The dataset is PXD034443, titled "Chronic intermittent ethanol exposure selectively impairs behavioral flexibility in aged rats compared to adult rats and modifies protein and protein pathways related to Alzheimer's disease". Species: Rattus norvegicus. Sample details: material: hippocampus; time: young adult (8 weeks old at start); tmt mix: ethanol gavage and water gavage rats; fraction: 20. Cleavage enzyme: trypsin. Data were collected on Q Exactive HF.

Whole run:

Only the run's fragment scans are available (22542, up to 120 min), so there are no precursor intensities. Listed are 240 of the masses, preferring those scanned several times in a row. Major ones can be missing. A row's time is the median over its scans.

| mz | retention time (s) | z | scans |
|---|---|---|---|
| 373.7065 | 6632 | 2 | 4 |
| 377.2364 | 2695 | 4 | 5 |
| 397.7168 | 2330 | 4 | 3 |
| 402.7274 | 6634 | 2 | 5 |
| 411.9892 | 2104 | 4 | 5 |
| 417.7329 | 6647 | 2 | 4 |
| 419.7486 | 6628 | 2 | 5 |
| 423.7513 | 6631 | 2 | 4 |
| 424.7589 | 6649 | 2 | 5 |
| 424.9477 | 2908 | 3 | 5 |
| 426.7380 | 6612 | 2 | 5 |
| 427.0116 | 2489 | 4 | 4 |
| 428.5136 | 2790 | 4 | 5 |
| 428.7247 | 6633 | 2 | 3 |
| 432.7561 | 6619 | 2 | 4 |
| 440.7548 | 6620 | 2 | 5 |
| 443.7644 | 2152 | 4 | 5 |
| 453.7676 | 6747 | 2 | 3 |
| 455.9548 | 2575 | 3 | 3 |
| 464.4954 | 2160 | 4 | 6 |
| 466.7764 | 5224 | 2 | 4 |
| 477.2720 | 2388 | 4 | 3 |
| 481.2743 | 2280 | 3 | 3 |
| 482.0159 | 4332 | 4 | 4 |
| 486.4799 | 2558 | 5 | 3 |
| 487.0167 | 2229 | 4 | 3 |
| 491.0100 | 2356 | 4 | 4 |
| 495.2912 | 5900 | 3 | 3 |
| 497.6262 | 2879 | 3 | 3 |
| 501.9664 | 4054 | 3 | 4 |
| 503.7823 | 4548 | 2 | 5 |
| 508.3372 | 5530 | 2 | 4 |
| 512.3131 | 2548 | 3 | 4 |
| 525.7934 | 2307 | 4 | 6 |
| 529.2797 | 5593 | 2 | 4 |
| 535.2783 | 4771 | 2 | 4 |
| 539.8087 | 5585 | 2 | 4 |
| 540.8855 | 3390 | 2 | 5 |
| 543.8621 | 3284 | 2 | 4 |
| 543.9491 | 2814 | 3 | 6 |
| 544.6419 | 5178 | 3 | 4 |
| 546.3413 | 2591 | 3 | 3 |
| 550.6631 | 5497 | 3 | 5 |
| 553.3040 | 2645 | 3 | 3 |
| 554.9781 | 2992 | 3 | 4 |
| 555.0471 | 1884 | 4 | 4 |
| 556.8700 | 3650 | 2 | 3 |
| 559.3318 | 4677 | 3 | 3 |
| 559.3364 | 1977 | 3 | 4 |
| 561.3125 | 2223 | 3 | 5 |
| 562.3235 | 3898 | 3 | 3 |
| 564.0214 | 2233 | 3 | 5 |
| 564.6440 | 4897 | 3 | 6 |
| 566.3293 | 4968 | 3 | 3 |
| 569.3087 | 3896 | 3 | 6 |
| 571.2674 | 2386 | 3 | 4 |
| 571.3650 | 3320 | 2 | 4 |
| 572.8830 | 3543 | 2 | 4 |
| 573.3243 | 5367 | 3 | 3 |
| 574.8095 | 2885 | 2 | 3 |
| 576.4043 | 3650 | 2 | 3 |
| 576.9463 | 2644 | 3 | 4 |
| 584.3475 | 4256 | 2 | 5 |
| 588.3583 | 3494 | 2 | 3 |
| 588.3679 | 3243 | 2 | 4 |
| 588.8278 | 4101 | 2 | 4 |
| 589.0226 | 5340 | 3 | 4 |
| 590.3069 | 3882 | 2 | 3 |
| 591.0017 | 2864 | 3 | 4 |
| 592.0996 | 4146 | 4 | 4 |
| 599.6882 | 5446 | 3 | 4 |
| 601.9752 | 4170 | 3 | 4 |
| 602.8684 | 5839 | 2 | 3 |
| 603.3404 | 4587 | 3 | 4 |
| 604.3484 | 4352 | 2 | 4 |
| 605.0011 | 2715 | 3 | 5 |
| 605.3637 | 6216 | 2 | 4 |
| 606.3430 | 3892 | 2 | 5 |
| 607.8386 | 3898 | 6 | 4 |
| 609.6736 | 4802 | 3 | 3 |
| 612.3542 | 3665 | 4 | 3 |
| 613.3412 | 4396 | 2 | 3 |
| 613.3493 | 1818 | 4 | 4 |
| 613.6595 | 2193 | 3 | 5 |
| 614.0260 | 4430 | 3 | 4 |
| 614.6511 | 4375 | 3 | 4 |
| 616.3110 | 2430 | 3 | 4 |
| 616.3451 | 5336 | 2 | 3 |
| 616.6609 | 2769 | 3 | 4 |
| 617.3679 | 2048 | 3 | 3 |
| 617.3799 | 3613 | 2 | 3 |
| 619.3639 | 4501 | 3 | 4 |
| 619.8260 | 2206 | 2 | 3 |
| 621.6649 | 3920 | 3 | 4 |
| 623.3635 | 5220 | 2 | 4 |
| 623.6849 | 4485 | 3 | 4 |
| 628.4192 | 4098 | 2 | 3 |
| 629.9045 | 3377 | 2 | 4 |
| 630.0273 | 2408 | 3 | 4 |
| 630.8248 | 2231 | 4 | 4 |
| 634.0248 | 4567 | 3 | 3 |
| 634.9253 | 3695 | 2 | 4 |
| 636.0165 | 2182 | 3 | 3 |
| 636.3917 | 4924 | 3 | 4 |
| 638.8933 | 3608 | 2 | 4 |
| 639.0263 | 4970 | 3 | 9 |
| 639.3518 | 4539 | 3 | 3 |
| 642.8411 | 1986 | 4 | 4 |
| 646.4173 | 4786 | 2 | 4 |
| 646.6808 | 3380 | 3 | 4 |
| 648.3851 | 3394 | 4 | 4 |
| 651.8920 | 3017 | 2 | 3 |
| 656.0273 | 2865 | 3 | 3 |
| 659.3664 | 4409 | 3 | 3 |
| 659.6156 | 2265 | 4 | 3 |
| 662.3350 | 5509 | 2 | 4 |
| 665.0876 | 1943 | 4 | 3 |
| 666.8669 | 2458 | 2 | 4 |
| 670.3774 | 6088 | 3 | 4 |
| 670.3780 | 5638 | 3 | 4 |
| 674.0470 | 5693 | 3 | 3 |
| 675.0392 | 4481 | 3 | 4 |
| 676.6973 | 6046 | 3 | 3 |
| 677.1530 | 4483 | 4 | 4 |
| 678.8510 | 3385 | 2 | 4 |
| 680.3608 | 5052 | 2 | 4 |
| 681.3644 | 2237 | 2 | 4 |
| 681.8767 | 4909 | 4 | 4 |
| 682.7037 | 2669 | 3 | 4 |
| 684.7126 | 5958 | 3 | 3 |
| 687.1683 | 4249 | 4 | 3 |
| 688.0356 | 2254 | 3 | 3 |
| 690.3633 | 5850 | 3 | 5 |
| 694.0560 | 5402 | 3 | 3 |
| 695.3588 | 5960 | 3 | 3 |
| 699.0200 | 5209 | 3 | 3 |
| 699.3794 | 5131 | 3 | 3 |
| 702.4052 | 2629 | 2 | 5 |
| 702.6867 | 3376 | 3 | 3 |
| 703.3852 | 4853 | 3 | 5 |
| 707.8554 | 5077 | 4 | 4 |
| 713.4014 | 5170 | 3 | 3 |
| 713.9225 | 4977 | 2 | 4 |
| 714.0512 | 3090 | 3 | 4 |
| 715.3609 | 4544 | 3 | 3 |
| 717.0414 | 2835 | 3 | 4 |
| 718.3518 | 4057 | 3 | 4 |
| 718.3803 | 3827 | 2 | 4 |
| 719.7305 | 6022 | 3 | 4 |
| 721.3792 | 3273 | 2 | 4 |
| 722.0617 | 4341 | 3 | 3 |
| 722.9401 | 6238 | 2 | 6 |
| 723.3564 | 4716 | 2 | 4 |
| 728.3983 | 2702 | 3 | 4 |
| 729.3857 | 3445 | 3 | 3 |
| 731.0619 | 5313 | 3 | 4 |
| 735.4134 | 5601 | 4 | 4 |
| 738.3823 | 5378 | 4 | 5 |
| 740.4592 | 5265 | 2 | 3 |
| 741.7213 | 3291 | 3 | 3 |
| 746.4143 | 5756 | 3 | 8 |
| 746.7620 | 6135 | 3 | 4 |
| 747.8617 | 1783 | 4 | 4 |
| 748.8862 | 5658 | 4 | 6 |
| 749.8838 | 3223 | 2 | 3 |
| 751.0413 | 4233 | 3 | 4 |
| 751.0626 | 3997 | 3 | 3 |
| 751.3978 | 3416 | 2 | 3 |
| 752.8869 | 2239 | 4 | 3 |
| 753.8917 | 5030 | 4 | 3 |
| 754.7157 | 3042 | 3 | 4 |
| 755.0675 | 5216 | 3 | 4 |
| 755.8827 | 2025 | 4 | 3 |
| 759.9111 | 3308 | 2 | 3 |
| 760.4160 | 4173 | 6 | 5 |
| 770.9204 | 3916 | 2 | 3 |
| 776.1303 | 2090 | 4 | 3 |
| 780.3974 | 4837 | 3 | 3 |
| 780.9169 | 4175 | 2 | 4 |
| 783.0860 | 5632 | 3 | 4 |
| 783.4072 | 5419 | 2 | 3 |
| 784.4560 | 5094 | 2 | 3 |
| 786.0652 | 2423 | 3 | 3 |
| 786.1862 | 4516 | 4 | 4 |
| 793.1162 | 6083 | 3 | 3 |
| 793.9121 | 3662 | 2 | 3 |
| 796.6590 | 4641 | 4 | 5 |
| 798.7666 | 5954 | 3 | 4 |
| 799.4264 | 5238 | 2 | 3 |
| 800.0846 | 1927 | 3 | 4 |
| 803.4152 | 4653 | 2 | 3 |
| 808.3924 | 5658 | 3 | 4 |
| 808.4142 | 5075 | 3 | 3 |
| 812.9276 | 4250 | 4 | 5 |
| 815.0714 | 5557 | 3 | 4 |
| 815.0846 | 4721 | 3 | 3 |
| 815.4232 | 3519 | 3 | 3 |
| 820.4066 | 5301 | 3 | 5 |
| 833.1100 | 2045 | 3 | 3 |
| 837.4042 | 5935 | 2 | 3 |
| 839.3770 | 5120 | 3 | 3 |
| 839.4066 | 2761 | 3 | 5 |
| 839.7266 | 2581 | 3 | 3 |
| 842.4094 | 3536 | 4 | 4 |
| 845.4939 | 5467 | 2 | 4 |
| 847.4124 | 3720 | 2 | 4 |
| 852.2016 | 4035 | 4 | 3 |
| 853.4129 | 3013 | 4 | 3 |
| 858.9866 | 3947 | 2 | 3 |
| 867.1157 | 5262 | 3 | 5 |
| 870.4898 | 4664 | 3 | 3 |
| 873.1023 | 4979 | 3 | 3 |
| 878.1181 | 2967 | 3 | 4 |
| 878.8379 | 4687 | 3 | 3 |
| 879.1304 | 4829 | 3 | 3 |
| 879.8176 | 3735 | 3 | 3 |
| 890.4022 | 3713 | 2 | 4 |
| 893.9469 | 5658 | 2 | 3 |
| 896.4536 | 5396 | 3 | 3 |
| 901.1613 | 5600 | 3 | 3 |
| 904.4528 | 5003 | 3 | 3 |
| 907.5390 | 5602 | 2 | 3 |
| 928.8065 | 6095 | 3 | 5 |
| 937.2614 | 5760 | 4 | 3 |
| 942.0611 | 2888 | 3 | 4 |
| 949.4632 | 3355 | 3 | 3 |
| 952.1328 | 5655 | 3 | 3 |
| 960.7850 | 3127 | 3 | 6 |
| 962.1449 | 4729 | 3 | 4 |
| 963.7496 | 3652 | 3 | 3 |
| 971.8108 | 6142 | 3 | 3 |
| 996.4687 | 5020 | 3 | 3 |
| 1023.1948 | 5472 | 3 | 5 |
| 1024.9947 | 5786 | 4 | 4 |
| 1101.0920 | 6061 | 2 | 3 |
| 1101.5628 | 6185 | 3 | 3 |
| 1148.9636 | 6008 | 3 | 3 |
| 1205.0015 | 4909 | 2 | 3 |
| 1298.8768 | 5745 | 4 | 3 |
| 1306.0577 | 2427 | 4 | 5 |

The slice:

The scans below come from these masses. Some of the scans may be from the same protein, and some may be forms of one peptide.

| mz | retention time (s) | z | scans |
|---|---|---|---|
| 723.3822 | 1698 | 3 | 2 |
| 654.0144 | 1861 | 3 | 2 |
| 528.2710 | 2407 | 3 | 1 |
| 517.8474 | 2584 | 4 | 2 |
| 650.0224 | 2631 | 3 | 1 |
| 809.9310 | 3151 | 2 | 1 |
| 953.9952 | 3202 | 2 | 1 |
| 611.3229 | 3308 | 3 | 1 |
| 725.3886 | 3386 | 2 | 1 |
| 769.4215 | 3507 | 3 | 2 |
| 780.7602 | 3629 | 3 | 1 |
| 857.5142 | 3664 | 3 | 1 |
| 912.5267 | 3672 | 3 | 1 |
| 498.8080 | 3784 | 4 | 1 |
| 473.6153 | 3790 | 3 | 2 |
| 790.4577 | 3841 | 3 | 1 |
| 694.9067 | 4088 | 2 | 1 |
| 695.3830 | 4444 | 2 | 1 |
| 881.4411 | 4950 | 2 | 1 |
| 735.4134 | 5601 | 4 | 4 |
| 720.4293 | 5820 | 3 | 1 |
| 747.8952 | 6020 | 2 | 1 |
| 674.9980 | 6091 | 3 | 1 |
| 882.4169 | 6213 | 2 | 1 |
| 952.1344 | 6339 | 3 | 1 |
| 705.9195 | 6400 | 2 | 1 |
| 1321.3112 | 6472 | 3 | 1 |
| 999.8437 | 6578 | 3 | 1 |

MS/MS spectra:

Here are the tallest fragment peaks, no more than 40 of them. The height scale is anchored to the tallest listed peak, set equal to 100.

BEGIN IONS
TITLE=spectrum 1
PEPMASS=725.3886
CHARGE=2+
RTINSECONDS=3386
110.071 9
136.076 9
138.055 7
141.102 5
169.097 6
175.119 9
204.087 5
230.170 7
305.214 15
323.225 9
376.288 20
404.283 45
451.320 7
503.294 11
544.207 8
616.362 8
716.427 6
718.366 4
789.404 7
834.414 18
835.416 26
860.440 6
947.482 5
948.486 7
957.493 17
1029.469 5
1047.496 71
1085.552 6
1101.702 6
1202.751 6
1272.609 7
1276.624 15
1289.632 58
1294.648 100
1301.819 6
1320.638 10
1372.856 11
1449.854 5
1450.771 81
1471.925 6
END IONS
Possible sequences:
1) [TMTpro]-VPDMAEIQSR (prob. 0.90)
Source protein: Patatin-like phospholipase domain containing 6 (Pnpla6, M0R715)
Explained peaks:
- y1, 175.119
- cleaved tag, 305.214
- a1, 376.288
- b1, 404.283
- y4, 503.294
- b3, 616.362
- y7, 834.414
- b6, 947.482
- y9-17, 1029.469

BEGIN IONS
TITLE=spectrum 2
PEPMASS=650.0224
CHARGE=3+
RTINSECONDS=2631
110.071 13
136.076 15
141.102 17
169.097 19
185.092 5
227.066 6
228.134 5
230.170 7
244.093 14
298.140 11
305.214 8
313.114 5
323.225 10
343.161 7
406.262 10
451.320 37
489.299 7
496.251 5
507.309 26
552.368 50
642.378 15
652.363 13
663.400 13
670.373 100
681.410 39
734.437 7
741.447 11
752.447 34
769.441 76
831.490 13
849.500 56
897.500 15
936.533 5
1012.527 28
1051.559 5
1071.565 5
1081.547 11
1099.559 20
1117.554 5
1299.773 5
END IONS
Possible sequences:
1) [TMTpro]-TTYVQDSPAETK[TMTpro] (prob. 0.99)
Source protein: Gamma-aminobutyric acid receptor subunit alpha-3 (Gabra3, P20236)
Explained peaks:
- immonium Y, 136.076
- int(PA-28), 141.102
- int(PA), 169.097
- int(SP), 185.092
- int(VQ), 228.134
- int(QD), 244.093
- int(PAE), 298.140
- cleaved tag, 305.214
- int(VQD), 343.161
- b1, 406.262
- y1, 451.320
- b2-18, 489.299
- b2, 507.309
- y2, 552.368
- a3, 642.378
- b3-18, 652.363
- y3-18, 663.400
- b3, 670.373
- y3, 681.410
- y4-18, 734.437
- a4, 741.447
- y4, 752.447
- b4, 769.441
- y5-18, 831.490
- y5, 849.500
- b5, 897.500
- y6, 936.533
- b6, 1012.527
- y7, 1051.559
- a7, 1071.565
- b7-18, 1081.547
- b7, 1099.559

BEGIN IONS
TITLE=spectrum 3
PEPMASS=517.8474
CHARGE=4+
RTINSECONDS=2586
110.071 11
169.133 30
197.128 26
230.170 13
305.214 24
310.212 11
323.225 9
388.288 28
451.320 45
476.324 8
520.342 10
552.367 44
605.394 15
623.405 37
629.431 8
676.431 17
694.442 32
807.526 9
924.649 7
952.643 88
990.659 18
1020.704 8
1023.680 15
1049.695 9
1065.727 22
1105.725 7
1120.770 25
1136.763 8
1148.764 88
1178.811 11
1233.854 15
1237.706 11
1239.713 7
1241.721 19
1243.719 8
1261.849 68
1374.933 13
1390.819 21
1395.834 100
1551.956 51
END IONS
Possible sequences:
1) SK[TMTpro]K[TMTpro]PVIIAATK[TMTpro] (prob. 0.99)
Source protein: Rho GTPase-activating protein 5 (Arhgap5, A6HBI5)
Explained peaks:
- int(PV-28), 169.133
- int(PV), 197.128
- cleaved tag, 305.214
- int(PVI), 310.212
- y1, 451.320
- b2, 520.342
- y2, 552.367
- y3-18, 605.394
- y3, 623.405
- int(K[TMTpro]PV), 629.431
- y4-18, 676.431
- y4, 694.442
- y5, 807.526
- a3, 924.649
- b3, 952.643
- b4, 1049.695
- a5, 1120.770
- b5, 1148.764
- a6, 1233.854
- b6, 1261.849
- b7, 1374.933

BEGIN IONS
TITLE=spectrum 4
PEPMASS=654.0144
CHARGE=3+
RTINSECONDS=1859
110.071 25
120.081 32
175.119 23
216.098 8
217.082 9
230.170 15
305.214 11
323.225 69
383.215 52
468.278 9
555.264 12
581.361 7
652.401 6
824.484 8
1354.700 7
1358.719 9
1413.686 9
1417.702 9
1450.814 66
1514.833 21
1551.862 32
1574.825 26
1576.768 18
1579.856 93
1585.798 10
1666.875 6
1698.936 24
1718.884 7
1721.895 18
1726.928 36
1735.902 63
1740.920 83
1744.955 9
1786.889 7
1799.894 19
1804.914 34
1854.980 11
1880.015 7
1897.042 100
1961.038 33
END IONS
Possible sequences:
1) [TMTpro]-K[TMTpro]RPEESDEFQS (prob. 0.85)
2) something else (prob. 0.15)
Source protein: Interleukin-1 receptor-associated kinase 1 (Irak1, A0A0G2JYX9)
Explained peaks:
- immonium F, 120.081
- y2-18, 216.098
- y2-17, 217.082
- cleaved tag, 305.214
- b7, 1450.814
- a8, 1551.862
- b8, 1579.856
- a9, 1698.936
- b9, 1726.928
- b10, 1854.980

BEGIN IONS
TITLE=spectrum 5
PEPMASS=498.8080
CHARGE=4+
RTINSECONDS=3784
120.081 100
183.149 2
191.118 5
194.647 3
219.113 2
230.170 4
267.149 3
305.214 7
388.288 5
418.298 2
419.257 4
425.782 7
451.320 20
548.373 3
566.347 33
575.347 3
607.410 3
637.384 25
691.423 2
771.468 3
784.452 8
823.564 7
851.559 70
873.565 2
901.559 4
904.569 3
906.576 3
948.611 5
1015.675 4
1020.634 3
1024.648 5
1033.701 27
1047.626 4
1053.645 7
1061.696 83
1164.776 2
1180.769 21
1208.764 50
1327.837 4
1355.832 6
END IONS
Possible sequences:
1) [TMTpro]-NK[TMTpro]PLFFADK[TMTpro] (prob. 0.99)
Source protein: Annexin A6 (Anxa6, P48037)
Explained peaks:
- immonium F, 120.081
- int(FA-28), 191.118
- int(FA), 219.113
- cleaved tag, 305.214
- b1, 419.257
- y1, 451.320
- y2, 566.347
- y3, 637.384
- y4, 784.452
- a2, 823.564
- b2, 851.559
- b3, 948.611
- a4, 1033.701
- b4, 1061.696
- a5, 1180.769
- b5, 1208.764
- a6, 1327.837
- b6, 1355.832

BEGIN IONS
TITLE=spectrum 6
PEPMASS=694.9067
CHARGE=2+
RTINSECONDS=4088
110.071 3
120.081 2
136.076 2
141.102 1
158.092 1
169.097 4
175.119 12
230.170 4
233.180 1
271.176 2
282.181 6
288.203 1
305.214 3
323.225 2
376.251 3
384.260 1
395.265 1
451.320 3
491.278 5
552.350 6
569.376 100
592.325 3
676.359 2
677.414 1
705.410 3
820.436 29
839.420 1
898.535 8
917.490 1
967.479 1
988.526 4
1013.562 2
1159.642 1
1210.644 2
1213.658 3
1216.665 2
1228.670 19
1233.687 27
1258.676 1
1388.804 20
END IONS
Possible sequences:
1) [TMTpro]-ADTLDPALLR (prob. 0.99)
Source protein: 26S proteasome regulatory subunit 6B (Psmc4, Q63570)
Explained peaks:
- int(PA-28), 141.102
- y1-17, 158.092
- int(PA), 169.097
- y1, 175.119
- y2-17, 271.176
- int(PAL), 282.181
- y2, 288.203
- cleaved tag, 305.214
- b1, 376.251
- y3-17, 384.260
- int(PALL), 395.265
- b2, 491.278
- y5-17, 552.350
- y5, 569.376
- b3, 592.325
- a4, 677.414
- b4, 705.410
- b5, 820.436
- y8, 898.535
- b6, 917.490
- b7, 988.526
- y9, 1013.562
- prec, 1388.804

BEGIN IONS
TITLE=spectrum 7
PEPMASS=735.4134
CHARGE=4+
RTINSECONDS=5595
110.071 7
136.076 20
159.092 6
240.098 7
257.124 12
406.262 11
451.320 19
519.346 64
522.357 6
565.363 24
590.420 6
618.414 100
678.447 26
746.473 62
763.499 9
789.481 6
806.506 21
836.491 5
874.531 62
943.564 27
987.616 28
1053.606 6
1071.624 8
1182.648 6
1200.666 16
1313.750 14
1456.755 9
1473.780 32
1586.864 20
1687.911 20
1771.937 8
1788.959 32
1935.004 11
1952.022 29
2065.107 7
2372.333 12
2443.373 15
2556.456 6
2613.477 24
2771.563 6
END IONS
Possible sequences:
1) [TMTpro]-TLVQQLYTTLC[Carbamidomethyl]IEQHQLNK[TMTpro] (prob. 0.99)
Source protein: Calcium uniporter protein (Mcu, A6K3V1)
Explained peaks:
- immonium H, 110.071
- immonium Y, 136.076
- int(QQ), 257.124
- b1, 406.262
- y1, 451.320
- b2, 519.346
- y2, 565.363
- a3, 590.420
- b3, 618.414
- y3, 678.447
- b4, 746.473
- y4-17, 789.481
- y4, 806.506
- b5, 874.531
- y5, 943.564
- b6, 987.616
- y6, 1071.624
- y7-18, 1182.648
- y7, 1200.666
- y8, 1313.750
- y9-17, 1456.755
- y9, 1473.780
- y10, 1586.864
- y11, 1687.911
- y12-17, 1771.937
- y12, 1788.959
- y13-17, 1935.004
- y13, 1952.022
- y14, 2065.107

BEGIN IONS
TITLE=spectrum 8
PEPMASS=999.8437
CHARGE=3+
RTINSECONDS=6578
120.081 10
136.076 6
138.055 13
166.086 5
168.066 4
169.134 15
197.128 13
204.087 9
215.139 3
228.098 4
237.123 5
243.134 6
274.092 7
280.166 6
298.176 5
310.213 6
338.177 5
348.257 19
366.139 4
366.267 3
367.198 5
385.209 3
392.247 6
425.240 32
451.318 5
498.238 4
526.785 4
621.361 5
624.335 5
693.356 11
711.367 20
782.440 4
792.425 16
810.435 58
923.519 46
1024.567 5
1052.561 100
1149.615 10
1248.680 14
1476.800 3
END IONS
Possible sequences:
1) [TMTpro]-SMTSVLEPVLDLTYPVTSMFTGSAF (prob. 0.90)
Source protein: Patatin-like phospholipase domain containing 6 (Pnpla6, M0R715)
Explained peaks:
- immonium F, 120.081
- immonium Y, 136.076
- y1, 166.086
- int(PV-28), 169.134
- int(PV), 197.128
- int(LT), 215.139
- y2, 237.123
- int(LE), 243.134
- int(PVT-18), 280.166
- int(PVT), 298.176
- int(PVL), 310.213
- int(PVTS), 385.209
- b1, 392.247
- int(PVLD), 425.240
- b3, 624.335
- b4-18, 693.356
- b4, 711.367
- a5, 782.440
- b5-18, 792.425
- b5, 810.435
- b6, 923.519
- a7, 1024.567
- b7, 1052.561
- b8, 1149.615
- b9, 1248.680
- b11, 1476.800

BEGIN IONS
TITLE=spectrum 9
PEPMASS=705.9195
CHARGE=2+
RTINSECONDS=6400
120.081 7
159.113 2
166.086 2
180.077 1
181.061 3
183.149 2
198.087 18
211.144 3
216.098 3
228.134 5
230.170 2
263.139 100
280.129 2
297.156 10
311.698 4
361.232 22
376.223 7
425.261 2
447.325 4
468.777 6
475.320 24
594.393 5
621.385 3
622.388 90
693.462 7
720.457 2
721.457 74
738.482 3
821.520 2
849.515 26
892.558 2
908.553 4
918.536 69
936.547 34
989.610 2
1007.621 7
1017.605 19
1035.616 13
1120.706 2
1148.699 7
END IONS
Possible sequences:
1) [TMTpro]-GIFVQSVLPF (prob. 0.99)
Source protein: Very-long-chain 3-oxoacyl-CoA reductase (Hsd17b12, Q6P7R8)
Explained peaks:
- immonium F, 120.081
- y1, 166.086
- int(LP-28), 183.149
- int(QS-18), 198.087
- int(LP), 211.144
- int(QS), 216.098
- int(VQ), 228.134
- y2, 263.139
- y3, 376.223
- a2, 447.325
- b2, 475.320
- a3, 594.393
- b3, 622.388
- a4, 693.462
- b4, 721.457
- a5, 821.520
- b5, 849.515
- a6, 908.553
- b6-18, 918.536
- b6, 936.547
- a7, 1007.621
- b7-18, 1017.605
- b7, 1035.616
- a8, 1120.706
- b8, 1148.699

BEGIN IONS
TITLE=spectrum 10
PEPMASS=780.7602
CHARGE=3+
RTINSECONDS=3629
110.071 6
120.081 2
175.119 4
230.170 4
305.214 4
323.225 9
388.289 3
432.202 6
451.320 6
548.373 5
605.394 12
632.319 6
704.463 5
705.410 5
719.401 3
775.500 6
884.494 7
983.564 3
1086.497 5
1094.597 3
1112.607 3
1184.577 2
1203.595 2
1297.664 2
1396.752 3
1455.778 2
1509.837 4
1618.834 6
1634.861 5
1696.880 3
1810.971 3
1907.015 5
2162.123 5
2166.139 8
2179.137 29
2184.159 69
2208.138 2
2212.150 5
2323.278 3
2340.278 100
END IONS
Possible sequences:
1) [TMTpro]-ESLAPPGRDEVPGSLLGQGR isolated at M+1 (prob. 0.90)
Source protein: Glucocorticoid receptor (Nr3c1, P06536)
Explained peaks:
- y1, 175.119
- cleaved tag, 305.214
- b4, 705.410
- y9, 884.494
- y10, 983.564
- y11-18, 1094.597
- y11, 1112.607
- b11, 1455.778
- y16, 1634.861
- b14, 1696.880

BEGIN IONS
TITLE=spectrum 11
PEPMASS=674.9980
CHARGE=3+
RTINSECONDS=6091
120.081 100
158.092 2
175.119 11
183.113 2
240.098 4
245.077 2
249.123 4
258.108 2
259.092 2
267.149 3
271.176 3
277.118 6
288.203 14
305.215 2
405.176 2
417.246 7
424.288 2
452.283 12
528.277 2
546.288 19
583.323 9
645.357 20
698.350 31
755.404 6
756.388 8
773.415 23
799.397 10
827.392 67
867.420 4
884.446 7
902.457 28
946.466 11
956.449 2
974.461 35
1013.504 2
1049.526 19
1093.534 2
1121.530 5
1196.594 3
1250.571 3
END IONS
Possible sequences:
1) [TMTpro]-FMDEFFEQVEEIR (prob. 0.99)
Source protein: Syntaxin-1A (Stx1a, P32851) (or a close relative)
Explained peaks:
- immonium F, 120.081
- y1-17, 158.092
- y1, 175.119
- int(EQ-18), 240.098
- int(DE), 245.077
- int(EF-28), 249.123
- int(EQ), 258.108
- int(EE), 259.092
- y2-17, 271.176
- int(EF), 277.118
- y2, 288.203
- cleaved tag, 305.215
- int(FEQ), 405.176
- y3, 417.246
- a1, 424.288
- b1, 452.283
- y4-18, 528.277
- y4, 546.288
- b2, 583.323
- y5, 645.357
- b3, 698.350
- y6-18, 755.404
- y6-17, 756.388
- y6, 773.415
- a4, 799.397
- b4, 827.392
- y7-18, 884.446
- y7, 902.457
- a5, 946.466
- b5-18, 956.449
- b5, 974.461
- y8, 1049.526
- a6, 1093.534
- b6, 1121.530
- y9, 1196.594
- b7, 1250.571

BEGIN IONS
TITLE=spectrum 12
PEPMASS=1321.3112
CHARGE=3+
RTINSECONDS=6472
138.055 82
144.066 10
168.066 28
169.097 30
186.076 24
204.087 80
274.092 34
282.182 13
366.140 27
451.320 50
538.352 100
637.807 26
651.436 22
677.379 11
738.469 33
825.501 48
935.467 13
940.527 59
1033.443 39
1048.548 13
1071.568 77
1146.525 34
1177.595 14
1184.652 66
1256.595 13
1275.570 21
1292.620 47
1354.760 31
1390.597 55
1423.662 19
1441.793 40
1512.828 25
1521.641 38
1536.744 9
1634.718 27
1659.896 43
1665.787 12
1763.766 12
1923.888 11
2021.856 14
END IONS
Possible sequences:
1) [TMTpro]-TTTS[Phospho]EELEDMLESGNPAIFASGIIMDSSISK[TMTpro] (prob. 0.45)
2) [TMTpro]-T[Phospho]TTSEELEDMLESGNPAIFASGIIMDSSISK[TMTpro] (prob. 0.35)
3) [TMTpro]-TTT[Phospho]SEELEDMLESGNPAIFASGIIMDSSISK[TMTpro] (prob. 0.10)
4) [TMTpro]-TT[Phospho]TSEELEDMLESGNPAIFASGIIMDSSISK[TMTpro] (prob. 0.10)
Positional isomers that this scan does not fully resolve.
Source protein: Syntaxin-1A (Stx1a, P32851)
Explained peaks, assuming the first:
- int(PA), 169.097
- int(PAI), 282.182
- y1, 451.320
- y2, 538.352
- y3, 651.436
- b4-98, 677.379
- y4, 738.469
- y5, 825.501
- b6-98, 935.467
- y6, 940.527
- b6, 1033.443
- b7-98, 1048.548
- y7, 1071.568
- b7, 1146.525
- b8-98, 1177.595
- y8, 1184.652
- b8, 1275.570
- b9-98, 1292.620
- y10, 1354.760
- b9, 1390.597
- b10-98, 1423.662
- y11, 1441.793
- y12, 1512.828
- b10, 1521.641
- b11-98, 1536.744
- b11, 1634.718
- y13, 1659.896
- b12-98, 1665.787
- b12, 1763.766
- b15-98, 1923.888
- b15, 2021.856

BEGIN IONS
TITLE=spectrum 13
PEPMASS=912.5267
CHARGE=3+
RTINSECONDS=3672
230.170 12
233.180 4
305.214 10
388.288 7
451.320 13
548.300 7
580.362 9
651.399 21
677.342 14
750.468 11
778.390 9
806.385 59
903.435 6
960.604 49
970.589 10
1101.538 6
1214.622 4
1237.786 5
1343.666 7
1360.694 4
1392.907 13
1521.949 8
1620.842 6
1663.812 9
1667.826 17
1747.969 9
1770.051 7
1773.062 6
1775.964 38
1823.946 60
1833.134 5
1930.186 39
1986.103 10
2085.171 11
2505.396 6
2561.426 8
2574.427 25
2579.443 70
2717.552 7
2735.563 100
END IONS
Possible sequences:
1) [TMTpro]-GGEEEPPTIEK[TMTpro]PLVAEK[TMTpro] (prob. 0.99)
Source protein: RCG51505, isoform CRA_a (Palm3, A6IYB5)
Explained peaks:
- cleaved tag, 305.214
- y1, 451.320
- b3, 548.300
- y2, 580.362
- y3, 651.399
- b4, 677.342
- y4, 750.468
- a5, 778.390
- b5, 806.385
- b6, 903.435
- y6, 960.604
- int(PPTIEK[TMTpro]), 970.589
- b8, 1101.538
- b9, 1214.622
- b10, 1343.666
- y7, 1392.907
- y8, 1521.949
- a11, 1747.969
- b11, 1775.964
- y11, 1833.134
- y12, 1930.186
- b13, 1986.103
- b14, 2085.171
- prec, 2735.563

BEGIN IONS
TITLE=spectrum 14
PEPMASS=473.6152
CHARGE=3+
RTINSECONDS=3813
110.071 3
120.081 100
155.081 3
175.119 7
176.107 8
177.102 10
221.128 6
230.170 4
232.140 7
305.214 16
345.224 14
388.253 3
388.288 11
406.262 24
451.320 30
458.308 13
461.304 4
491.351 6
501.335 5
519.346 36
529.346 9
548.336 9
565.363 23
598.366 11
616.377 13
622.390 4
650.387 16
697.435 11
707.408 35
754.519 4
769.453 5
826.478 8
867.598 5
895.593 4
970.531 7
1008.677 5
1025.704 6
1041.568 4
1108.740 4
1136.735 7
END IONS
Possible sequences:
1) [TMTpro]-TIMGFNK[TMTpro] (prob. 0.99)
Source protein: Very-long-chain 3-oxoacyl-CoA reductase (Hsd17b12, Q6P7R8)
Explained peaks:
- immonium F, 120.081
- cleaved tag, 305.214
- b1, 406.262
- y1, 451.320
- a2, 491.351
- b2-18, 501.335
- b2, 519.346
- y2-17, 548.336
- y2, 565.363
- a3, 622.390
- b3, 650.387
- b4, 707.408
- y4, 769.453

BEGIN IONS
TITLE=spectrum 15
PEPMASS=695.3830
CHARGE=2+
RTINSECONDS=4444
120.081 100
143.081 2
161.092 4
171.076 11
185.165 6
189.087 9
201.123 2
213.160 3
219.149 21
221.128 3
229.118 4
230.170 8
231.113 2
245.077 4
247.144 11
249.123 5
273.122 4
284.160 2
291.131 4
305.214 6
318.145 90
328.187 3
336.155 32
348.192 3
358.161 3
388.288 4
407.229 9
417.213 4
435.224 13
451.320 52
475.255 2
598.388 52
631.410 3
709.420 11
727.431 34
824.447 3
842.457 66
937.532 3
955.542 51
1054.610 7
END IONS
Possible sequences:
1) STFVLDEFK[TMTpro] (prob. 0.99)
Source protein: Elongation factor 1-gamma (Eef1g, Q68FR6)
Explained peaks:
- immonium F, 120.081
- a2, 161.092
- b2-18, 171.076
- int(VL-28), 185.165
- b2, 189.087
- int(LD-28), 201.123
- int(VL), 213.160
- int(FV-28), 219.149
- int(TF-28), 221.128
- int(LD), 229.118
- int(TF-18), 231.113
- int(DE), 245.077
- int(FV), 247.144
- int(TF), 249.123
- cleaved tag, 305.214
- b3-18, 318.145
- int(VLD), 328.187
- b3, 336.155
- int(TFV), 348.192
- int(LDE), 358.161
- a4, 407.229
- b4-18, 417.213
- b4, 435.224
- y1, 451.320
- int(FVLD), 475.255
- y2, 598.388
- y3-18, 709.420
- y3, 727.431
- y4-18, 824.447
- y4, 842.457
- y5-18, 937.532
- y5, 955.542
- y6, 1054.610

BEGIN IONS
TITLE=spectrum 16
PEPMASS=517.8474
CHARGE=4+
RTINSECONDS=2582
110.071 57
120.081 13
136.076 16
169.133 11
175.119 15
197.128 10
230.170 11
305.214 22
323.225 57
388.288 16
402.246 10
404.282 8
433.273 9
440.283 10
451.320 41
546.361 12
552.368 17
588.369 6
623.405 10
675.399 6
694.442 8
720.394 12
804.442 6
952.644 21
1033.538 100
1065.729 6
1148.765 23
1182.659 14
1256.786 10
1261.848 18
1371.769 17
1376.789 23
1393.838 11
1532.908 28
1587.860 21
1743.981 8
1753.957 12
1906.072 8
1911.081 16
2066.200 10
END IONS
Same precursor as scan 3 and at about the same time. Recurring here: that scan's b3, b5, b6, y1, y2, y3 and y4.
Possible sequences:
1) SK[TMTpro]K[TMTpro]PVIIAATK[TMTpro] (prob. 0.99)
Source protein: Rho GTPase-activating protein 5 (Arhgap5, A6HBI5)
Explained peaks:
- cleaved tag, 305.214
- y1, 451.320
- y2, 552.368
- y3, 623.405
- y4, 694.442
- b3, 952.644
- b5, 1148.765
- b6, 1261.848

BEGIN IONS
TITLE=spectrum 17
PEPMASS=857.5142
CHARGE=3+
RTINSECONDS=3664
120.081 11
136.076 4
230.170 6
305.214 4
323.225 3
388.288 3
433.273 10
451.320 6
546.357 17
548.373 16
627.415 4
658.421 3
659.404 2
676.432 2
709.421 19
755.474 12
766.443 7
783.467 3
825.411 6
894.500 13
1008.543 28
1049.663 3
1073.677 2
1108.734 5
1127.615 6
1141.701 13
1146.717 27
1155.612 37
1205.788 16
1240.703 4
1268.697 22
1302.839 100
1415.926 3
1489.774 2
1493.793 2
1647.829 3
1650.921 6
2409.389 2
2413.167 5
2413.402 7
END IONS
Possible sequences:
1) [TMTpro]-QIYGQNFIPPK[TMTpro]QPK[TMTpro] (prob. 0.99)
Source protein: Plasma membrane calcium-transporting ATPase 3 (Atp2b3, Q64568)
Explained peaks:
- immonium F, 120.081
- immonium Y, 136.076
- cleaved tag, 305.214
- b1, 433.273
- y1, 451.320
- b2, 546.357
- y2, 548.373
- int(PPK[TMTpro]), 627.415
- y3-18, 658.421
- y3-17, 659.404
- y3, 676.432
- b3, 709.421
- int(PPK[TMTpro]Q), 755.474
- b4, 766.443
- b5, 894.500
- b6, 1008.543
- y4, 1108.734
- a7, 1127.615
- b7, 1155.612
- y5, 1205.788
- a8, 1240.703
- b8, 1268.697
- y6, 1302.839
- y7, 1415.926

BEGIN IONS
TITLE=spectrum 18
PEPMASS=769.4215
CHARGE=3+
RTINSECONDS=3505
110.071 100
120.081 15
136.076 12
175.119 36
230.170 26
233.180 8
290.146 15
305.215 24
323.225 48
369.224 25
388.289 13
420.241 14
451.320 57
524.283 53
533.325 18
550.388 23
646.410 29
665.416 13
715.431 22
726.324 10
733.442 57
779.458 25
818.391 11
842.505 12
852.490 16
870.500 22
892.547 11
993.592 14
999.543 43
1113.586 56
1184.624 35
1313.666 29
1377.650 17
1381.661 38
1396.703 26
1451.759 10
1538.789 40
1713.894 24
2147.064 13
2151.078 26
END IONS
Possible sequences:
1) [TMTpro]-DLLSHENAETLNDVK[TMTpro] (prob. 0.99)
Source protein: Calcium uniporter protein (Mcu, A6K3V1)
Explained peaks:
- immonium H, 110.071
- cleaved tag, 305.215
- b1, 420.241
- y1, 451.320
- b2, 533.325
- y2, 550.388
- b3, 646.410
- y3, 665.416
- b4-18, 715.431
- b4, 733.442
- y4, 779.458
- a5, 842.505
- b5-18, 852.490
- b5, 870.500
- y5, 892.547
- y6, 993.592
- b6, 999.543
- b7, 1113.586
- b8, 1184.624
- b9, 1313.666
- b10-18, 1396.703

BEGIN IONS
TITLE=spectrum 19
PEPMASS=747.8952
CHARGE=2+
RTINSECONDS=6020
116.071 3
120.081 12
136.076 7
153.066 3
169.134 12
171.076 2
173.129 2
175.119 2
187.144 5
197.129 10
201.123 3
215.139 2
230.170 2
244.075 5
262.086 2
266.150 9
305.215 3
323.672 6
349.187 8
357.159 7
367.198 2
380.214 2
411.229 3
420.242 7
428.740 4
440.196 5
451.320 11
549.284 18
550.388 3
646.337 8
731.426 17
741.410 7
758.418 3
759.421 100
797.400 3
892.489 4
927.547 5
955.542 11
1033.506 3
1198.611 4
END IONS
Possible sequences:
1) [TMTpro]-DEPLPVC[Carbamidomethyl]TIF (prob. 0.99)
Source protein: Trafficking protein particle complex subunit 12 (Trappc12, D3ZE49)
Explained peaks:
- immonium F, 120.081
- int(PV-28), 169.134
- int(TI-28), 187.144
- int(PV), 197.129
- int(TI), 215.139
- int(C[Carbamidomethyl]T-18), 244.075
- int(C[Carbamidomethyl]T), 262.086
- cleaved tag, 305.215
- int(PVC[Carbamidomethyl]), 357.159
- y3, 380.214
- b1, 420.242
- b2, 549.284
- b3, 646.337
- a4, 731.426
- b4-18, 741.410
- b4, 759.421
- a6, 927.547
- b6, 955.542
- b8-18, 1198.611

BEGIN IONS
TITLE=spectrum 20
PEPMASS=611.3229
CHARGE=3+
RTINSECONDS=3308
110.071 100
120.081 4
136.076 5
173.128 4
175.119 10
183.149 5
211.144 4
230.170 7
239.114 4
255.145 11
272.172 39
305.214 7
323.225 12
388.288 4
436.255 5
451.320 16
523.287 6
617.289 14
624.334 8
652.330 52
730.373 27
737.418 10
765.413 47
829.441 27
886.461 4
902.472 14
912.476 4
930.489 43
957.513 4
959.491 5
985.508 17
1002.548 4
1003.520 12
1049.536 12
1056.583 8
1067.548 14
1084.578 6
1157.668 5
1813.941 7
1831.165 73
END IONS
Possible sequences:
1) [TMTpro]-MSEIHTVLSEEPR (prob. 0.99)
Source protein: Rho GTPase-activating protein 5 (Arhgap5, A6HBI5)
Explained peaks:
- immonium H, 110.071
- y1, 175.119
- int(HT), 239.114
- y2-17, 255.145
- y2, 272.172
- cleaved tag, 305.214
- b1, 436.255
- b2, 523.287
- y5, 617.289
- a3, 624.334
- b3, 652.330
- y6, 730.373
- a4, 737.418
- b4, 765.413
- y7, 829.441
- b5, 902.472
- y8-18, 912.476
- y8, 930.489
- b6-18, 985.508
- b6, 1003.520
- y9-18, 1049.536
- y9, 1067.548
- b7-18, 1084.578

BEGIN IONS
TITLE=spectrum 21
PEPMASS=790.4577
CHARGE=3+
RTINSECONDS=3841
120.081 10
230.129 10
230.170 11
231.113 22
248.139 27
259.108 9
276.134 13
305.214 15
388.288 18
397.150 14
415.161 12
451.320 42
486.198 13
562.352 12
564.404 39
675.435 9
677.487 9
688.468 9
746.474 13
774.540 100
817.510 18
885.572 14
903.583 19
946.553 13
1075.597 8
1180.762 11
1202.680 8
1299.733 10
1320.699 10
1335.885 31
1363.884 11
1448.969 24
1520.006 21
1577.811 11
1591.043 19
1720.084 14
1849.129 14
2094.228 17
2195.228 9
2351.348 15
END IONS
Possible sequences:
1) QFSSAEEAALK[TMTpro]EPIIK[TMTpro] (prob. 0.99)
Source protein: Methylcrotonoyl-CoA carboxylase beta chain, mitochondrial (Mccc2, Q5XIT9)
Explained peaks:
- immonium F, 120.081
- a2, 248.139
- b2-17, 259.108
- b2, 276.134
- cleaved tag, 305.214
- y1, 451.320
- int(K[TMTpro]E), 562.352
- y2, 564.404
- int(LK[TMTpro]E), 675.435
- y3, 677.487
- int(AALK[TMTpro]), 688.468
- int(ALK[TMTpro]E), 746.474
- y4, 774.540
- y5-18, 885.572
- y5, 903.583
- y6, 1335.885
- y7, 1448.969
- y8, 1520.006
- b12-18, 1577.811
- y9, 1591.043
- y10, 1720.084
- y11, 1849.129
- y14, 2094.228

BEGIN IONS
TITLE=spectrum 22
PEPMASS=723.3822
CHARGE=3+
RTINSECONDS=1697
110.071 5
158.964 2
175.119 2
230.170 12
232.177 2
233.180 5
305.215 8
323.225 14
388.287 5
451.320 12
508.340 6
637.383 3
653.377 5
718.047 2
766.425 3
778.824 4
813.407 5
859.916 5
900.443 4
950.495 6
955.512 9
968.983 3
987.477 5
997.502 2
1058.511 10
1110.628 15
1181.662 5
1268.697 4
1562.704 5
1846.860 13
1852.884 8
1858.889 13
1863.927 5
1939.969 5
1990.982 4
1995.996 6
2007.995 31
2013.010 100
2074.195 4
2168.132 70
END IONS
Possible sequences:
1) [TMTpro]-K[TMTpro]EEDASSC[Carbamidomethyl]SDK[TMTpro] (prob. 0.99)
Source protein: Zinc finger and BTB domain-containing protein 18 (Zbtb18, Q9JKY3)
Explained peaks:
- cleaved tag, 305.215
- y1, 451.320
- y3, 653.377
- y4, 813.407
- y5, 900.443
- y6, 987.477
- y7, 1058.511
- b4, 1110.628
- b5, 1181.662
- b6, 1268.697
- prec, 2168.132

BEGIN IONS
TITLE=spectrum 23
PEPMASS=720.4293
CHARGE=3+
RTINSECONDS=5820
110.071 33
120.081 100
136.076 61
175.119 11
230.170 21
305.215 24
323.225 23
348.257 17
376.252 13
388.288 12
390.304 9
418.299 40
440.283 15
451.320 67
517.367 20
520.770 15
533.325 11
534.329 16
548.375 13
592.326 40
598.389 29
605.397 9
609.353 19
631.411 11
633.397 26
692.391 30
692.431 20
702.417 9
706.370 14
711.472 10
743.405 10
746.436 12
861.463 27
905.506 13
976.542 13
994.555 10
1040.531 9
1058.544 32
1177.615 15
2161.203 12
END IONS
Possible sequences:
1) [TMTpro]-QFLETAVNLQLFK[TMTpro] (prob. 0.90)
Source protein: DENN domain containing 1B (Dennd1b, A0A8I6G9D3)
Explained peaks:
- immonium F, 120.081
- cleaved tag, 305.215
- y1, 451.320
- y2, 598.389
- y3, 711.472
- b5-18, 905.506
- b6-18, 976.542
- b6, 994.555

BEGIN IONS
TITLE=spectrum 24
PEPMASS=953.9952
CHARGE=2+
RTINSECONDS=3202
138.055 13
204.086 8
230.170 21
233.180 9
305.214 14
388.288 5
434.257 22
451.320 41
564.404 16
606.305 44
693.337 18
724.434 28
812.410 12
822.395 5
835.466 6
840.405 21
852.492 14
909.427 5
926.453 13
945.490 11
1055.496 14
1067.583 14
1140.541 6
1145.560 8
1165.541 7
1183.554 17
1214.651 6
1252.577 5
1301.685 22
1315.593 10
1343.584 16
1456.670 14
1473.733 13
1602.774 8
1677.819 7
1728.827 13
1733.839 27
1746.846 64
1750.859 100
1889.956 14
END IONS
Possible sequences:
1) [TMTpro]-EGDSFNTQC[Carbamidomethyl]LK[TMTpro] (prob. 0.99)
Source protein: Trafficking protein particle complex subunit 12 (Trappc12, D3ZE49)
Explained peaks:
- cleaved tag, 305.214
- b1, 434.257
- y1, 451.320
- y2, 564.404
- b3, 606.305
- b4, 693.337
- y3, 724.434
- a5, 812.410
- b5-18, 822.395
- y4-17, 835.466
- b5, 840.405
- y4, 852.492
- prec-17^2+, 945.490
- b7, 1055.496
- y6, 1067.583
- b8-18, 1165.541
- b8, 1183.554
- y7, 1214.651
- y8, 1301.685
- a9, 1315.593
- b9, 1343.584
- b10, 1456.670
- y10, 1473.733

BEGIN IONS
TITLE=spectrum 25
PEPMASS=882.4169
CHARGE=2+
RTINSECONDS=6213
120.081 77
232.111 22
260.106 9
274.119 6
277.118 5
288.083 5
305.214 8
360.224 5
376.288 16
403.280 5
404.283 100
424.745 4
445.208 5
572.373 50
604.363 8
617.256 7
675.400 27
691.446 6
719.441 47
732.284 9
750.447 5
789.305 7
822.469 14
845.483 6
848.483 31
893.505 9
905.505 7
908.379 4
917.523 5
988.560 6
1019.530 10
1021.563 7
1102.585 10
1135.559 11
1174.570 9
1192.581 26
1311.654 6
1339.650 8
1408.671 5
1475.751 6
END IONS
Possible sequences:
1) [TMTpro]-VPAFEGDDGFC[Carbamidomethyl]VF (prob. 0.99)
Source protein: Elongation factor 1-gamma (Eef1g, Q68FR6)
Explained peaks:
- immonium F, 120.081
- int(C[Carbamidomethyl]V-28), 232.111
- int(C[Carbamidomethyl]V), 260.106
- int(FE), 277.118
- int(GDD), 288.083
- cleaved tag, 305.214
- a1, 376.288
- b1, 404.283
- int(PAFE), 445.208
- b3, 572.373
- int(PAFEGD), 617.256
- a4, 691.446
- b4, 719.441
- b5, 848.483
- b6, 905.505
- b8, 1135.559
- b9-18, 1174.570
- b9, 1192.581
- a10, 1311.654
- b10, 1339.650

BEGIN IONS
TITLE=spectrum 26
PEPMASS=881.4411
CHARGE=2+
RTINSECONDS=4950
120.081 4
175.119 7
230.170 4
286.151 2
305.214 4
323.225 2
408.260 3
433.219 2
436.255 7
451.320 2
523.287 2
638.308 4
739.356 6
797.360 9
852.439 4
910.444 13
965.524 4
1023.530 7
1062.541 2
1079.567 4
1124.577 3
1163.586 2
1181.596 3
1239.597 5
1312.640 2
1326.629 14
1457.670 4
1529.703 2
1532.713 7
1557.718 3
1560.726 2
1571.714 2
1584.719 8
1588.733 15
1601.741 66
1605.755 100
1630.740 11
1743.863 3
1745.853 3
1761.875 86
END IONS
Possible sequences:
1) [TMTpro]-MSC[Carbamidomethyl]NLITGMFQR (prob. 0.99)
Source protein: Elongation factor 1-gamma (Eef1g, Q68FR6)
Explained peaks:
- immonium F, 120.081
- y1, 175.119
- y2-17, 286.151
- cleaved tag, 305.214
- a1, 408.260
- y3-17, 433.219
- b1, 436.255
- b2, 523.287
- y5, 638.308
- y6, 739.356
- b4, 797.360
- y7, 852.439
- b5, 910.444
- y8, 965.524
- b6, 1023.530
- y9-17, 1062.541
- y9, 1079.567
- b7, 1124.577
- b8-18, 1163.586
- b8, 1181.596
- y10, 1239.597
- b9, 1312.640
- y11, 1326.629
- prec, 1761.875

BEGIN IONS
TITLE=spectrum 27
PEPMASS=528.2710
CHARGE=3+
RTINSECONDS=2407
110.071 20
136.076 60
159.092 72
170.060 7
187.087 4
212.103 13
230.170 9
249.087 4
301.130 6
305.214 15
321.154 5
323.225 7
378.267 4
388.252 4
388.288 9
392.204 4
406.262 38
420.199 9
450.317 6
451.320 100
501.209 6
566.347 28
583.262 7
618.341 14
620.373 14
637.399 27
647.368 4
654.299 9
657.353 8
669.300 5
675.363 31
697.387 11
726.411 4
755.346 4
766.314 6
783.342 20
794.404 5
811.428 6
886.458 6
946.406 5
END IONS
Possible sequences: no peptide assigned

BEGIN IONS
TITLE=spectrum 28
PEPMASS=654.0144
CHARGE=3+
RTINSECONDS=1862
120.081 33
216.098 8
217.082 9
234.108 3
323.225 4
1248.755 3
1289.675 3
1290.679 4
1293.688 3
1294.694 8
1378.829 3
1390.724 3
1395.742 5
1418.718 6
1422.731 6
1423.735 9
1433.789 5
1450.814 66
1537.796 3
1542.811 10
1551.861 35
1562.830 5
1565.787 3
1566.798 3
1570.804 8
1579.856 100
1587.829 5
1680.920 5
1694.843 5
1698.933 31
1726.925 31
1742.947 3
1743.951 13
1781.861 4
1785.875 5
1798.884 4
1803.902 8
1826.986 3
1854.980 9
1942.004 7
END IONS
Same precursor as scan 4 and at about the same time. Recurring here: that scan's b7, b8, b9 and b10.
Possible sequences:
1) [TMTpro]-K[TMTpro]RPEESDEFQS (prob. 0.95)
Source protein: Interleukin-1 receptor-associated kinase 1 (Irak1, A0A0G2JYX9)
Explained peaks:
- immonium F, 120.081
- y2-18, 216.098
- y2-17, 217.082
- y2, 234.108
- b5, 1248.755
- b7-17, 1433.789
- b7, 1450.814
- a8, 1551.861
- b8-17, 1562.830
- b8, 1579.856
- a9, 1698.933
- b9, 1726.925
- a10, 1826.986
- b10, 1854.980

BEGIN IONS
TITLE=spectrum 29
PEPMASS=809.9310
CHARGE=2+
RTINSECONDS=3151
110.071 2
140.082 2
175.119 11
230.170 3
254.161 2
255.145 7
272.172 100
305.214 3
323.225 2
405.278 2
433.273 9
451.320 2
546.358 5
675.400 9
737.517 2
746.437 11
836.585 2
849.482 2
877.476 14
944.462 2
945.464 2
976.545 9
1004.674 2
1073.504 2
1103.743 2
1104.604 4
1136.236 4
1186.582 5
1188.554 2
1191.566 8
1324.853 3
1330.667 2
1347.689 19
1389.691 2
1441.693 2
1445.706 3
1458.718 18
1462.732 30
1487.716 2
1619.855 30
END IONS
Possible sequences:
1) [TMTpro]-QLEAMVQQDPR (prob. 0.99)
Source protein: Trafficking protein particle complex subunit 12 (Trappc12, D3ZE49)
Explained peaks:
- y1, 175.119
- y2-18, 254.161
- y2-17, 255.145
- y2, 272.172
- cleaved tag, 305.214
- a1, 405.278
- b1, 433.273
- b2, 546.358
- b3, 675.400
- b4, 746.437
- a5, 849.482
- b5, 877.476
- y8, 944.462
- y8 isotope, 945.464
- b6, 976.545
- y9, 1073.504
- b7, 1104.604
- y10, 1186.582
- b9-17, 1330.667
- b9, 1347.689

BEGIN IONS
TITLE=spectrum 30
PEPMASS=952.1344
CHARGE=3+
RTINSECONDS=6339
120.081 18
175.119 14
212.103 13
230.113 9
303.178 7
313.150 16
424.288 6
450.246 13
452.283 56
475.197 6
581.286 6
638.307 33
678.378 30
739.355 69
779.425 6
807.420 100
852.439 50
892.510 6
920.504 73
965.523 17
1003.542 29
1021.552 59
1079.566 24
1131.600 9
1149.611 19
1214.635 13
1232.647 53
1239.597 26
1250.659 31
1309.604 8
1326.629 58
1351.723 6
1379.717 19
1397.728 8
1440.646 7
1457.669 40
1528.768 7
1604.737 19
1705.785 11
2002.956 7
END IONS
Against scan 26, this peptide measures about 1092.51 Da heavier. Recurring here: scan 26's y1, y5, y6, y7, y8, y9, y10 and y11. Shifted by that mass: scan 26's b1 to 1528.768 (b10 here), b5 to 2002.956 (b14 here).
Possible sequences:
1) [TMTpro]-FPEELTQTFMSC[Carbamidomethyl]NLITGMFQR (prob. 0.99)
Source protein: Elongation factor 1-gamma (Eef1g, Q68FR6)
Explained peaks:
- immonium F, 120.081
- y1, 175.119
- int(TQ-18), 212.103
- int(TQ), 230.113
- y2, 303.178
- a1, 424.288
- y3, 450.246
- b1, 452.283
- int(SC[Carbamidomethyl]NL), 475.197
- y4, 581.286
- y5, 638.307
- b3, 678.378
- y6, 739.355
- a4, 779.425
- b4, 807.420
- y7, 852.439
- a5, 892.510
- b5, 920.504
- y8, 965.523
- b6-18, 1003.542
- b6, 1021.552
- y9, 1079.566
- b7-18, 1131.600
- b7, 1149.611
- b8-18, 1232.647
- y10, 1239.597
- b8, 1250.659
- y11-17, 1309.604
- y11, 1326.629
- b9-18, 1379.717
- b9, 1397.728
- y12-17, 1440.646
- y12, 1457.669
- b10, 1528.768
- y13, 1604.737
- y14, 1705.785
- b14, 2002.956

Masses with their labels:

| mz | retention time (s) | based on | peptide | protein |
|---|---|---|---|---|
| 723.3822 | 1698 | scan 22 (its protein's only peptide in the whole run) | [TMTpro]-K[TMTpro]EEDASSC[Carbamidomethyl]SDK[TMTpro] | Zbtb18 (rests on one peptide) |
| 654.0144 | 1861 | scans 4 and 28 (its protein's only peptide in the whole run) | [TMTpro]-K[TMTpro]RPEESDEFQS | Irak1 (rests on one peptide) |
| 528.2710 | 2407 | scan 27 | no label | - |
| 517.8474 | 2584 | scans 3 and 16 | SK[TMTpro]K[TMTpro]PVIIAATK[TMTpro] | Arhgap5 |
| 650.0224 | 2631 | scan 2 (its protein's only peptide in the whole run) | [TMTpro]-TTYVQDSPAETK[TMTpro] | Gabra3 (rests on one peptide) |
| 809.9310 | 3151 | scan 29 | [TMTpro]-QLEAMVQQDPR | Trappc12 |
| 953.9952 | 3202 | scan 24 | [TMTpro]-EGDSFNTQC[Carbamidomethyl]LK[TMTpro] | Trappc12 |
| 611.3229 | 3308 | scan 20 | [TMTpro]-MSEIHTVLSEEPR | Arhgap5 |
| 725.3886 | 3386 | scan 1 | [TMTpro]-VPDMAEIQSR | Pnpla6 |
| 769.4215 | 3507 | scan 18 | [TMTpro]-DLLSHENAETLNDVK[TMTpro] | Mcu |
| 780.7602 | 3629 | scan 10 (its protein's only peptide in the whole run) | [TMTpro]-ESLAPPGRDEVPGSLLGQGR isolated at M+1 | Nr3c1 (rests on one peptide) |
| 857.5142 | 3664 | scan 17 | [TMTpro]-QIYGQNFIPPK[TMTpro]QPK[TMTpro] | Atp2b3 |
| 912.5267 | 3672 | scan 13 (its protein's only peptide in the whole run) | [TMTpro]-GGEEEPPTIEK[TMTpro]PLVAEK[TMTpro] | Palm3 (rests on one peptide) |
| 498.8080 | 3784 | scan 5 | [TMTpro]-NK[TMTpro]PLFFADK[TMTpro] | Anxa6 |
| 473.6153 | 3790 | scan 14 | [TMTpro]-TIMGFNK[TMTpro] | Hsd17b12 |
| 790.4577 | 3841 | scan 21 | QFSSAEEAALK[TMTpro]EPIIK[TMTpro] | Mccc2 |
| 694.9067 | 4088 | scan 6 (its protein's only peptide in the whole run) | [TMTpro]-ADTLDPALLR | Psmc4 (rests on one peptide) |
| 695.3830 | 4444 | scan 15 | STFVLDEFK[TMTpro] | Eef1g |
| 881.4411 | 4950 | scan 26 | [TMTpro]-MSC[Carbamidomethyl]NLITGMFQR | Eef1g |
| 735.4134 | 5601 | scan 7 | [TMTpro]-TLVQQLYTTLC[Carbamidomethyl]IEQHQLNK[TMTpro] | Mcu |
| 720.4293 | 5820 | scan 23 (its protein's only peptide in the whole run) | [TMTpro]-QFLETAVNLQLFK[TMTpro] | Dennd1b (rests on one peptide) |
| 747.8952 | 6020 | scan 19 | [TMTpro]-DEPLPVC[Carbamidomethyl]TIF | Trappc12 |
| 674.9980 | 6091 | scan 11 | [TMTpro]-FMDEFFEQVEEIR | Stx1a (or a close relative) |
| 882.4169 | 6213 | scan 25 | [TMTpro]-VPAFEGDDGFC[Carbamidomethyl]VF | Eef1g |
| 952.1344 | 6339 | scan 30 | [TMTpro]-FPEELTQTFMSC[Carbamidomethyl]NLITGMFQR | Eef1g |
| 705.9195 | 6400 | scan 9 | [TMTpro]-GIFVQSVLPF | Hsd17b12 |
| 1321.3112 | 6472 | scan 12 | [TMTpro]-TTTS[Phospho]EELEDMLESGNPAIFASGIIMDSSISK[TMTpro] (site uncertain) | Stx1a |
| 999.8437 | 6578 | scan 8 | [TMTpro]-SMTSVLEPVLDLTYPVTSMFTGSAF | Pnpla6 |

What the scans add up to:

- Scans 1 and 8: 2 peptides of Patatin-like phospholipase domain containing 6 (Pnpla6, M0R715). These scans cover residues 1027-1051 and 1178-1187 of its 1356 residues.
- Scans 3, 16 and 20: 2 peptides of Rho GTPase-activating protein 5 (Arhgap5, A6HBI5). These scans cover residues 190-200 and 515-527 of its 1503 residues.
- Scans 7 and 18: 2 peptides of Calcium uniporter protein (Mcu, A6K3V1). These scans cover residues 165-198 of its 350 residues.
- Scans 9 and 14: 2 peptides of Very-long-chain 3-oxoacyl-CoA reductase (Hsd17b12, Q6P7R8). These scans cover residues 224-233 and 293-299 of its 312 residues.
- Scans 11 and 12: 2 peptides of Syntaxin-1A (Stx1a, P32851). These scans cover residues 29-41 and 159-189 of its 288 residues. 1 of the peptides could also come from a close relative.
- Scans 15, 25, 26 and 30: 4 peptides of Elongation factor 1-gamma (Eef1g, Q68FR6). These scans cover residues 58-70, 286-294 and 328-348 of its 437 residues.
- Scans 19, 24 and 29: 3 peptides of Trafficking protein particle complex subunit 12 (Trappc12, D3ZE49). These scans cover residues 198-207, 739-749 and 786-796 of its 798 residues.